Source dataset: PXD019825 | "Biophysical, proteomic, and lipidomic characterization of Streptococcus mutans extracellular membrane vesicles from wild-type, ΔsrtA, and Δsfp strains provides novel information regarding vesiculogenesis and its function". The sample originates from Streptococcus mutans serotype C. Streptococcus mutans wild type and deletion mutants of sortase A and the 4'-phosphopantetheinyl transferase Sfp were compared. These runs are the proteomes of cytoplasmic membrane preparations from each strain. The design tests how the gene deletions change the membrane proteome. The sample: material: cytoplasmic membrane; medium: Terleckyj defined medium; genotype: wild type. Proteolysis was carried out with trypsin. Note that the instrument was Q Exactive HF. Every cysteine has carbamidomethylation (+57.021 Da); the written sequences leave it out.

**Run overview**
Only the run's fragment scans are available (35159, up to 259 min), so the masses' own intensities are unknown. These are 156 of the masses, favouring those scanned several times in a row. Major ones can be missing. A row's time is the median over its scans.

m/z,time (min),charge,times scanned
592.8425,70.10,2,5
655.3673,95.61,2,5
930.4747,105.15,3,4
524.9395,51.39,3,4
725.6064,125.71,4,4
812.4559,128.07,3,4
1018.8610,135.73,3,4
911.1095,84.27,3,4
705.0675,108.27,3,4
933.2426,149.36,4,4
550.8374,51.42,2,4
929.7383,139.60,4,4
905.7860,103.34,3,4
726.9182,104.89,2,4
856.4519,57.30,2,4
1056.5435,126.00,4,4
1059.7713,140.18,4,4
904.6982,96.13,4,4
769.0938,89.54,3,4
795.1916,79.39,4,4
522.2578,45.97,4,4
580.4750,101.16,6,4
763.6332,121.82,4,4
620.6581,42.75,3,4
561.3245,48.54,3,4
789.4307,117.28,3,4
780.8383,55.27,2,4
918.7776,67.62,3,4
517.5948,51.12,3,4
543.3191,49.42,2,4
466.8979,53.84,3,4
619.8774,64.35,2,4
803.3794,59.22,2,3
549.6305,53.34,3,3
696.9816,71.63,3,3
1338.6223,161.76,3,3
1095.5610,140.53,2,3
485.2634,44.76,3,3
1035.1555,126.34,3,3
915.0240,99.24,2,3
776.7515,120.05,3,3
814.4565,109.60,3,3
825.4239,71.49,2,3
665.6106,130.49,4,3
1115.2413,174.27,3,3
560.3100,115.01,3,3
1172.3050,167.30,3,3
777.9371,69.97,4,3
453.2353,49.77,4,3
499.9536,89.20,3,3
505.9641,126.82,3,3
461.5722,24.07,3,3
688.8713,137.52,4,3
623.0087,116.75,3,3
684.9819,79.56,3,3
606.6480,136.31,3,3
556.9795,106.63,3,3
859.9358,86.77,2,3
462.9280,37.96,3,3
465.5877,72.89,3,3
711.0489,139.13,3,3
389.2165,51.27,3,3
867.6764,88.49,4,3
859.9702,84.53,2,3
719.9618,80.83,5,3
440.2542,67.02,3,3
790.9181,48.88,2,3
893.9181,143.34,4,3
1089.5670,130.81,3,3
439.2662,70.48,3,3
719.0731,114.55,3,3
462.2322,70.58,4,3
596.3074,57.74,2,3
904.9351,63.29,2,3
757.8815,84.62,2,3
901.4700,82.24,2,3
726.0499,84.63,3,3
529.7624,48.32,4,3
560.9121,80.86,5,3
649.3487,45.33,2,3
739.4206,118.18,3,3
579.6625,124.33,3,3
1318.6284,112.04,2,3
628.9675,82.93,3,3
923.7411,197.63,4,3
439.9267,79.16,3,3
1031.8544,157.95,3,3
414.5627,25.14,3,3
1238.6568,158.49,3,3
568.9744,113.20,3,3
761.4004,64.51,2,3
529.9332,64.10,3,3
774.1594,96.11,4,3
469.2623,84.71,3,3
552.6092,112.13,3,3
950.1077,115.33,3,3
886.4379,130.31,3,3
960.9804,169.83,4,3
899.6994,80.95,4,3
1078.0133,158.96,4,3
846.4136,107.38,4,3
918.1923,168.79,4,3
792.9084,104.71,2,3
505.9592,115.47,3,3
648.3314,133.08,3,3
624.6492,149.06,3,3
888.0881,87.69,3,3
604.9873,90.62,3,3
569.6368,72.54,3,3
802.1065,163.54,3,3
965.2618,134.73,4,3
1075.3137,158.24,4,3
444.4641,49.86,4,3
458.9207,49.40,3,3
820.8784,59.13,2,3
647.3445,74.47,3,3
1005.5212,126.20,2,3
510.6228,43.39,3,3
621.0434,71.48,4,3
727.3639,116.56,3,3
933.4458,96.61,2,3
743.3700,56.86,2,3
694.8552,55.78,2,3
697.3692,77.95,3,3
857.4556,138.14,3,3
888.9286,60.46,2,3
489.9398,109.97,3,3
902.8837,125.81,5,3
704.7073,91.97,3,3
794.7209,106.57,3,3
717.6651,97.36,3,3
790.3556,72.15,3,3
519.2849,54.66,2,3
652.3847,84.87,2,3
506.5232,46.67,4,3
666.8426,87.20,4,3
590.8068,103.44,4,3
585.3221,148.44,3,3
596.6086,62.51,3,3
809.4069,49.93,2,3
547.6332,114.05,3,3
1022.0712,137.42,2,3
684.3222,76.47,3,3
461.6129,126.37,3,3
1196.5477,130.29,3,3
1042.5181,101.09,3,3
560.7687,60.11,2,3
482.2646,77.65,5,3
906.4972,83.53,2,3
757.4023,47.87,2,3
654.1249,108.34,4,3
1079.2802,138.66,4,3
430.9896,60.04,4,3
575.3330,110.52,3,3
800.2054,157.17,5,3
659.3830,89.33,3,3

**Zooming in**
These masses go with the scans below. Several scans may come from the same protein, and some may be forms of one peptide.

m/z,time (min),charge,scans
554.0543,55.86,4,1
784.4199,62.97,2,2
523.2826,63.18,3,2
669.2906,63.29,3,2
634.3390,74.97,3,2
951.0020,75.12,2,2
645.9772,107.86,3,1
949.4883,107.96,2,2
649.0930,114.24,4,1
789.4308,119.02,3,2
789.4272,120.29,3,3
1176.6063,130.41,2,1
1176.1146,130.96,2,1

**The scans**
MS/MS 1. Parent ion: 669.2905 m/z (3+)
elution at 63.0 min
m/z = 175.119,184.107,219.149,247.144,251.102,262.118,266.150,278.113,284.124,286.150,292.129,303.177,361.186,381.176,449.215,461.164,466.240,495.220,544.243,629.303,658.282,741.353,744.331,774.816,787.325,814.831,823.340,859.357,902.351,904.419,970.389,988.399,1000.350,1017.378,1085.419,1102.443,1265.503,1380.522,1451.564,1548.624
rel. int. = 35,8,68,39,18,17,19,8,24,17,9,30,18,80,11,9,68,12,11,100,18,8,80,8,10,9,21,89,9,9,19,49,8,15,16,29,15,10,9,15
Assigned peaks: y1 = 175.119 | y2 = 303.177 | y3 = 466.240 | y4 = 629.303 | y5 = 744.331 | y6 = 859.357 | y7 = 988.399 | y8 = 1102.443 | y9 = 1265.503 | y10 = 1380.522 | y11 = 1451.564 | y12 = 1548.624 | y12^2 = 774.816 | y13^2 = 823.340 | b2 = 247.144 | b3 = 361.186 | b7 = 741.353 | b8 = 904.419 | y2-NH3 = 286.150 | y3-NH3 = 449.215 | y7-H2O = 970.389 | y8-NH3 = 1085.419 | y13-NH3^2 = 814.831 | a2 = 219.149 | FN internal = 262.118 | PPA internal = 266.150 | YN internal = 278.113 | PAD internal = 284.124 | YQ internal = 292.129 | PPAD internal = 381.176 | PPADY internal = 544.243 | PPADYN internal = 658.282
Proposed sequence: VFNPPADYNEDDYYQR (almost certain)
Source protein: Adenylate kinase (adk, Q8DS33)

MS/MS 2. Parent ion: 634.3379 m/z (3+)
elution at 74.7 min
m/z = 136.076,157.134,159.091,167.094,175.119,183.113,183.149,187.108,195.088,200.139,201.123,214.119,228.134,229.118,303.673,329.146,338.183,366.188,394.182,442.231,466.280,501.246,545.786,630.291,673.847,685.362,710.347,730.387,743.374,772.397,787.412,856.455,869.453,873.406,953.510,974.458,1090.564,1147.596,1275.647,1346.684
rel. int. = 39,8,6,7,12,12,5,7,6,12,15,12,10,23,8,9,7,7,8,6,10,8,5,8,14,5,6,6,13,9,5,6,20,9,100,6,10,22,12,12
Assigned peaks: y1 = 175.119 | y2 = 338.183 | y3 = 501.246 | y4 = 630.291 | y5 = 743.374 | y6 = 856.455 | y7 = 953.510 | y8 = 1090.564 | y8^2 = 545.786 | y9 = 1147.596 | y10 = 1275.647 | y11 = 1346.684 | y11^2 = 673.847 | y12^2 = 730.387 | y13^2 = 787.412 | b2 = 229.118 | b4 = 442.231 | a2 = 201.123 | GH-CO internal = 167.094 | GH internal = 195.088 | NI-CO internal = 200.139 | VN internal = 214.119 | NI internal = 228.134 | DVN internal = 329.146 | AQGH internal = 394.182 | imm Y = 136.076
Proposed sequence: LDVNIAQGHPIIEYYR (almost certain)
Source protein: Adenylate kinase (adk, Q8DS33)
Further peaks fit a co-eluting peptide: DGYSFHADYDSLDATYEDYRK/4 at m/z 633.52, with y3 = 466.280 | y5 = 710.347 | y6 = 873.406 | y7 = 974.458

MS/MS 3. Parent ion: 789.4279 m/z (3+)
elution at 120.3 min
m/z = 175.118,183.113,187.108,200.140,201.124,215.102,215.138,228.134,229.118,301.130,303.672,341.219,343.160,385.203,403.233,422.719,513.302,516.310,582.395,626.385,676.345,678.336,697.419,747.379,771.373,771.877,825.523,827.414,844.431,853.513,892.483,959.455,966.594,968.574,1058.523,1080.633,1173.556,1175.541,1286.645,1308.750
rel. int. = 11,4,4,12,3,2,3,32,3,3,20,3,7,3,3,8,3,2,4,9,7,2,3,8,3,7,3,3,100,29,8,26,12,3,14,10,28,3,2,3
Assigned peaks: y1 = 175.118 | y3 = 403.233 | y4 = 516.310 | y5 = 676.345 | y6 = 747.379 | y7 = 844.431 | y7^2 = 422.719 | y8 = 959.455 | y9 = 1058.523 | y10 = 1173.556 | y11 = 1286.645 | b2 = 228.134 | b3 = 341.219 | b5 = 582.395 | b6 = 697.419 | b8 = 853.513 | b9 = 966.594 | b10 = 1080.633 | b12 = 1308.750 | y7-NH3 = 827.414 | a2 = 200.140 | DV-CO internal = 187.108 | LD-CO internal = 201.124 | DV internal = 215.102 | LD internal = 229.118 | NID internal = 343.160 | LDGV internal = 385.203
Proposed sequence: LNLKLDGVINIDVDPACLVER (almost certain)
Source protein: Adenylate kinase (adk, Q8DS33)

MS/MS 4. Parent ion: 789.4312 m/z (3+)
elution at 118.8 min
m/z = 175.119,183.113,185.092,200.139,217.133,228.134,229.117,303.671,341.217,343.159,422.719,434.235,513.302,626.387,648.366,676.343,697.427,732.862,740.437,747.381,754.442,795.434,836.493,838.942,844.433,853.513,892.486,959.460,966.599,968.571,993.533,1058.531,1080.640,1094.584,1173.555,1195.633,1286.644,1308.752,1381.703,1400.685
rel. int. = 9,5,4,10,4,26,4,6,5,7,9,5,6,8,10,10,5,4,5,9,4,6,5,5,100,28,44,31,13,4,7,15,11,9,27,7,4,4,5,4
The same precursor as scan 3, but 2 min earlier. Recurring here: that scan's y5, y6, y7, y7^2, y8, y9, y10 and y11.
Assigned peaks: y1 = 175.119 | y5 = 676.343 | y6 = 747.381 | y7 = 844.433 | y7^2 = 422.719 | y8 = 959.460 | y9 = 1058.531 | y10 = 1173.555 | y11 = 1286.644 | y12 = 1400.685 | b2 = 228.134 | b3 = 341.217 | b6 = 697.427 | b7 = 754.442 | b8 = 853.513 | b9 = 966.599 | b10 = 1080.640 | b12 = 1308.752 | b8-NH3 = 836.493 | a2 = 200.139 | LD internal = 229.117 | NID internal = 343.159
Proposed sequence: LNLKLDGVINIDVDPACLVER (almost certain)
Source protein: Adenylate kinase (adk, Q8DS33)
Further peaks fit a co-eluting peptide: VKDGKDILDTDTYIVVWTTTPFTITASR/4 at m/z 789.92, with y4 = 434.235 | y6 = 648.366 | y7 = 795.434 | y8 = 892.486 | y9 = 993.533 | y10 = 1094.584 | y11 = 1195.633 | y12 = 1381.703

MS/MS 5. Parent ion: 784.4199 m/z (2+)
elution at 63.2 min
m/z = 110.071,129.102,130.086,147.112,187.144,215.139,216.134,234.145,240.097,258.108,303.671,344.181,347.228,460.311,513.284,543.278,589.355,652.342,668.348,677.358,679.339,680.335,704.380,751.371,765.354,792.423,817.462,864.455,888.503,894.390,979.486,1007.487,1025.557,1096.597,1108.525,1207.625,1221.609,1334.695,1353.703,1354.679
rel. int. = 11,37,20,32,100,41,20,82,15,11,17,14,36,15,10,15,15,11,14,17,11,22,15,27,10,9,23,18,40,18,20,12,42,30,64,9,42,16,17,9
Assigned peaks: y1 = 147.112 | y2 = 234.145 | y3 = 347.228 | y4 = 460.311 | y5 = 589.355 | y6 = 704.380 | y7 = 817.462 | y8 = 888.503 | y9 = 1025.557 | y9^2 = 513.284 | y10 = 1096.597 | y12 = 1353.703 | y12^2 = 677.358 | b2 = 215.139 | b3 = 344.181 | b5 = 543.278 | b6 = 680.335 | b7 = 751.371 | b8 = 864.455 | b9 = 979.486 | b10 = 1108.525 | b11 = 1221.609 | b12 = 1334.695 | y1-H2O = 129.102 | y1-NH3 = 130.086 | y2-H2O = 216.134 | y11-NH3 = 1207.625 | y12-H2O^2 = 668.348 | a2 = 187.144 | a6 = 652.342 | EQ-H2O internal = 240.097 | EQ internal = 258.108 | imm H = 110.071
Proposed sequence: TIEQAHALDEILSK (almost certain)
Source protein: Adenylate kinase (adk, Q8DS33)

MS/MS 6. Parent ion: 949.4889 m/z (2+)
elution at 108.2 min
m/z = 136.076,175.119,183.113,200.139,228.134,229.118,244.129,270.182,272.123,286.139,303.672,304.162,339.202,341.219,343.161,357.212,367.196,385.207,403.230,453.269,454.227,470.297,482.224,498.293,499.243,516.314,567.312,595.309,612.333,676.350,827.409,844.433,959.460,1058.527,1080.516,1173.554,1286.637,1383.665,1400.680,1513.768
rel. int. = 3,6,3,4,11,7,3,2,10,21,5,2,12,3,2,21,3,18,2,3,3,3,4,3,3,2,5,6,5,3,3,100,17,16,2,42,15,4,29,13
Against scan 3, the neutral mass is about 468.30 Da lighter. The peaks in common include scan 3's y3, y4, y5, y7, y8, y9, y10 and y11. Shifted by that mass: that scan's b6 to 229.118 (b2 here), b8 to 385.207 (b4 here), b9 to 498.293 (b5 here), b10 to 612.333 (b6 here).
Assigned peaks: y1 = 175.119 | y2 = 304.162 | y3 = 403.230 | y4 = 516.314 | y5 = 676.350 | y7 = 844.433 | y8 = 959.460 | y9 = 1058.527 | y10 = 1173.554 | y11 = 1286.637 | y12 = 1400.680 | y13 = 1513.768 | b2 = 229.118 | b3 = 286.139 | b4 = 385.207 | b5 = 498.293 | b6 = 612.333 | y7-NH3 = 827.409 | y12-NH3 = 1383.665 | b4-H2O = 367.196 | b6-NH3 = 595.309 | a4 = 357.212 | a5 = 470.297 | IN-CO internal = 200.139 | IN internal = 228.134 | GVI internal = 270.182 | DGV internal = 272.123 | INI internal = 341.219 | NID internal = 343.161
Proposed sequence: LDGVINIDVDPACLVER (almost certain)
Source protein: Adenylate kinase (adk, Q8DS33)

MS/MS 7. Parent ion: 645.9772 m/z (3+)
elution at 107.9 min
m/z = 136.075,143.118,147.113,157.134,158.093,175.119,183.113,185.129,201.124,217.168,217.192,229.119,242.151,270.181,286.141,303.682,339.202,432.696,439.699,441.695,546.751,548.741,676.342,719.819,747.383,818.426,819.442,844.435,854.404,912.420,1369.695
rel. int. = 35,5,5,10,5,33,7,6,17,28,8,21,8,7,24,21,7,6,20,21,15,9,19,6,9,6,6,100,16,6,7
Relative to scan 6, the neutral mass is about 37.95 Da heavier. Recurring here: scan 6's b2, b3, y1, y5 and y7.
Assigned peaks: y1 = 175.119 | y5 = 676.342 | y6 = 747.383 | y7 = 844.435 | y9^2 = 548.741 | y12^2 = 719.819 | y15^2 = 854.404 | b2 = 229.119 | b3 = 286.141 | y1-NH3 = 158.093 | a2 = 201.124 | GVI internal = 270.181
Proposed sequence: LDGVINIDVDPACLVER plus a calcium ion in place of two protons (+37.947 Da), site not determined (highly likely)
Source protein: Adenylate kinase (adk, Q8DS33)

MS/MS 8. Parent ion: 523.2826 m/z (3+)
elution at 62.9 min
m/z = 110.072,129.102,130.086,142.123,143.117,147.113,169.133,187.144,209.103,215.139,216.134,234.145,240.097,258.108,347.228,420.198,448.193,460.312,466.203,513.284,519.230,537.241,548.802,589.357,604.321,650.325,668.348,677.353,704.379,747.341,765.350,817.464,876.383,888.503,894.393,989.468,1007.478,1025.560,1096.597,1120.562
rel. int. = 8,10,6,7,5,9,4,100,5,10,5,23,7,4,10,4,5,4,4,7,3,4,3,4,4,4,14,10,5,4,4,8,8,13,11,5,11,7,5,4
The same neutral mass as scan 5, in a different charge state and at about the same time. Shared peaks include scan 5's y5, y6, y7, y8, y9, y9^2, y10 and y12^2.
Assigned peaks: y1 = 147.113 | y2 = 234.145 | y3 = 347.228 | y4 = 460.312 | y5 = 589.357 | y6 = 704.379 | y7 = 817.464 | y8 = 888.503 | y9 = 1025.560 | y9^2 = 513.284 | y10 = 1096.597 | y10^2 = 548.802 | y12^2 = 677.353 | b2 = 215.139 | y1-H2O = 129.102 | y1-NH3 = 130.086 | y2-H2O = 216.134 | y11-NH3^2 = 604.321 | y12-H2O^2 = 668.348 | a2 = 187.144 | AH internal = 209.103 | EQ-H2O internal = 240.097 | EQ internal = 258.108 | EQAH internal = 466.203 | imm H = 110.072
Proposed sequence: TIEQAHALDEILSK (almost certain)
Source protein: Adenylate kinase (adk, Q8DS33)

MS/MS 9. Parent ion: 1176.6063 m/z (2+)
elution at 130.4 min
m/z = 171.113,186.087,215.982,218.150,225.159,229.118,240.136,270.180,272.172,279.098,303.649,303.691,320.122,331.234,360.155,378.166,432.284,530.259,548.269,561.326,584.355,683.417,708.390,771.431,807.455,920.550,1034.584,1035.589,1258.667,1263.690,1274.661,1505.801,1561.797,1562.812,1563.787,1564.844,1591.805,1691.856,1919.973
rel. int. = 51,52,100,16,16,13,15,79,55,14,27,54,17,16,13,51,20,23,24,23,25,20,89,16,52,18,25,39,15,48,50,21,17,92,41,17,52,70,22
Assigned peaks: y2 = 218.150 | y3 = 331.234 | y4 = 432.284 | y5 = 561.326 | y6 = 708.390 | y7 = 807.455 | y8 = 920.550 | y9 = 1035.589 | y11 = 1263.690 | y13 = 1505.801 | y14 = 1562.812 | y15 = 1691.856 | y17 = 1919.973 | b2 = 171.113 | b3 = 270.180 | b5 = 548.269 | b5-H2O = 530.259 | DI internal = 229.118 | YD internal = 279.098 | VYD internal = 378.166
Proposed sequence: GLVYDIEGNQDIN[+0.9840]LVFETIAK (highly likely)
Source protein: Adenylate kinase (adk, Q8DS33)

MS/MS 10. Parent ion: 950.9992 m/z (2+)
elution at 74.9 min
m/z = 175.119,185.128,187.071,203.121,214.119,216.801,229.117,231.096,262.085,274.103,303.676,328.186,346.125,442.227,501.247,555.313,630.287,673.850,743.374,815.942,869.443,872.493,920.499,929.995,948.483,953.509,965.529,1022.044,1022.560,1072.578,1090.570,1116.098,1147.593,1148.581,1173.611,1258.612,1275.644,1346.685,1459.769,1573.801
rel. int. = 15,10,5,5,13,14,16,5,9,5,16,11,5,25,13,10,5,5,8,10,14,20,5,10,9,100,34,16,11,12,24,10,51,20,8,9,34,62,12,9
Same neutral mass as scan 2, in a different charge state and at about the same time. The peaks in common include that scan's y4, y5, y7, y8, y9, y10, y11 and y11^2.
Assigned peaks: y1 = 175.119 | y3 = 501.247 | y4 = 630.287 | y5 = 743.374 | y7 = 953.509 | y8 = 1090.570 | y9 = 1147.593 | y10 = 1275.644 | y11 = 1346.685 | y11^2 = 673.850 | y12 = 1459.769 | y13 = 1573.801 | b2 = 229.117 | b3 = 328.186 | b4 = 442.227 | b5 = 555.313 | b9 = 948.483 | y8-H2O = 1072.578 | y10-NH3 = 1258.612 | a9 = 920.499 | IA internal = 185.128 | VN internal = 214.119
Proposed sequence: LDVNIAQGHPIIEYYR (almost certain)
Source protein: Adenylate kinase (adk, Q8DS33)

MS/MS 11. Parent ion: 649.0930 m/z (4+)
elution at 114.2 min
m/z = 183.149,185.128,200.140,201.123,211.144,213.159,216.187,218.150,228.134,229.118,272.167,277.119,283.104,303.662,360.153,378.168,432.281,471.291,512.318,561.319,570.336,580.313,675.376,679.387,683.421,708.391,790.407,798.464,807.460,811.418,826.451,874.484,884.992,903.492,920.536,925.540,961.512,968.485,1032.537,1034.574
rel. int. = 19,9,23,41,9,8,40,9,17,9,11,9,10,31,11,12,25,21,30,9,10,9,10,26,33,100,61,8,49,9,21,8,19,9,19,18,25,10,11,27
Compared with scan 9, the neutral mass is about 241.14 Da heavier. Recurring here: that scan's y2, y4, y5, y6, y7 and y8.
Assigned peaks: y2 = 218.150 | y4 = 432.281 | y5 = 561.319 | y6 = 708.391 | y7 = 807.460 | y8 = 920.536 | b5 = 512.318 | b6 = 675.376 | b7 = 790.407 | b8 = 903.492 | b9 = 1032.537 | y2-H2O = 200.140 | y2-NH3 = 201.123 | IA internal = 185.128 | LV internal = 213.159 | IN internal = 228.134 | DI internal = 229.118 | FE internal = 277.119 | VYD internal = 378.168
Proposed sequence: NKGLVYDIEGNQDINLVFETIAK (almost certain)
Source protein: Adenylate kinase (adk, Q8DS33)

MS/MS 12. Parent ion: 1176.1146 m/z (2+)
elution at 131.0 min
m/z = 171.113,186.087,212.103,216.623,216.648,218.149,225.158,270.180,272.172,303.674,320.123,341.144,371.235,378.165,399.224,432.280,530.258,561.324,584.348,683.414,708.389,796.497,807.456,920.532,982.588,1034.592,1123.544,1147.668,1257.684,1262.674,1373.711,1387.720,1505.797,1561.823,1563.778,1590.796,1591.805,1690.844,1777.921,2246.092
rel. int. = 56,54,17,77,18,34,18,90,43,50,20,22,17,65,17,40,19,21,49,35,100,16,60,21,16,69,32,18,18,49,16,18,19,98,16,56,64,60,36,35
Against scan 9, this peptide measures about 0.98 Da lighter. Recurring here: scan 9's b2, b3, y2, y4, y5, y6, y7 and y8. Moved by the same mass: that scan's y9 to 1034.592, y14 to 1561.823, y15 to 1690.844.
Assigned peaks: y2 = 218.149 | y4 = 432.280 | y5 = 561.324 | y6 = 708.389 | y7 = 807.456 | y8 = 920.532 | y9 = 1034.592 | y10 = 1147.668 | y11 = 1262.674 | y14 = 1561.823 | y15 = 1690.844 | b2 = 171.113 | b3 = 270.180 | y12-NH3 = 1373.711 | b5-H2O = 530.258 | VYD internal = 378.165
Proposed sequence: GLVYDIEGNQDINLVFETIAK (almost certain)
Source protein: Adenylate kinase (adk, Q8DS33)
Further peaks fit a co-eluting peptide: GQFGDVWIEFTPNEEGKGFEFENAIVGGVVPR/3 at m/z 1175.58, with b2 = 186.087 | y2 = 272.172 | y3 = 371.235 | y6 = 584.348 | y7 = 683.414 | y8 = 796.497 | y12 = 1257.684

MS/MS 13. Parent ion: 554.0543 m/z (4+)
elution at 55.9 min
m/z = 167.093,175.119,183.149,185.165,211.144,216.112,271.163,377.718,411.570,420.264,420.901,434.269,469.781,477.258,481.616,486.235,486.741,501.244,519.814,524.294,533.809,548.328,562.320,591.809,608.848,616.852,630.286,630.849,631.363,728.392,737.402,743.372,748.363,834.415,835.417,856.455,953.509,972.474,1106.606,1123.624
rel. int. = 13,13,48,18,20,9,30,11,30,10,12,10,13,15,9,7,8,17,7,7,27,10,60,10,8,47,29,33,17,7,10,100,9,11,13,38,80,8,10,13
Relative to scan 2, this peptide measures about 312.20 Da heavier. The peaks in common include that scan's y1, y3, y4, y5, y6 and y7.
Assigned peaks: y1 = 175.119 | y3 = 501.244 | y4 = 630.286 | y5 = 743.372 | y6 = 856.455 | y7 = 953.509 | y7^2 = 477.258 | b4^2 = 271.163 | b6^2 = 377.718 | b8^2 = 469.781 | b9^2 = 533.809 | b10 = 1123.624 | b10^2 = 562.320 | b11^2 = 630.849 | b11^3 = 420.901 | b4-NH3 = 524.294 | b6-NH3 = 737.402 | b10-NH3 = 1106.606 | PI-CO internal = 183.149 | PI internal = 211.144
Proposed sequence: RRLDVNIAQGHPIIEYYR (almost certain)
Source protein: Adenylate kinase (adk, Q8DS33)

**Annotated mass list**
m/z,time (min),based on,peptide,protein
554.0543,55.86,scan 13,RRLDVNIAQGHPIIEYYR,adk
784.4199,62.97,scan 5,TIEQAHALDEILSK,adk
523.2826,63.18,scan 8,TIEQAHALDEILSK,adk
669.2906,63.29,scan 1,VFNPPADYNEDDYYQR,adk
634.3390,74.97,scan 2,LDVNIAQGHPIIEYYR,adk
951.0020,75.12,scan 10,LDVNIAQGHPIIEYYR,adk
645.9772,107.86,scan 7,"LDGVINIDVDPACLVER, carrying a calcium ion in place of two protons (+37.947 Da) at an undetermined site",adk
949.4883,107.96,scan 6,LDGVINIDVDPACLVER,adk
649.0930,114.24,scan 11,NKGLVYDIEGNQDINLVFETIAK,adk
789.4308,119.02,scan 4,LNLKLDGVINIDVDPACLVER,adk
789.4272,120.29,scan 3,LNLKLDGVINIDVDPACLVER,adk
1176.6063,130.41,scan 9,GLVYDIEGNQDIN[+0.9840]LVFETIAK,adk
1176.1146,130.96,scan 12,GLVYDIEGNQDINLVFETIAK,adk

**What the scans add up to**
- Scans 1, 2, 3, 4, 5, 6, 7, 8, 9, 10, 11, 12 and 13: 8 peptides of Adenylate kinase (adk, Q8DS33). These scans cover residues 90-124, 141-156 and 166-206 of its 212 residues.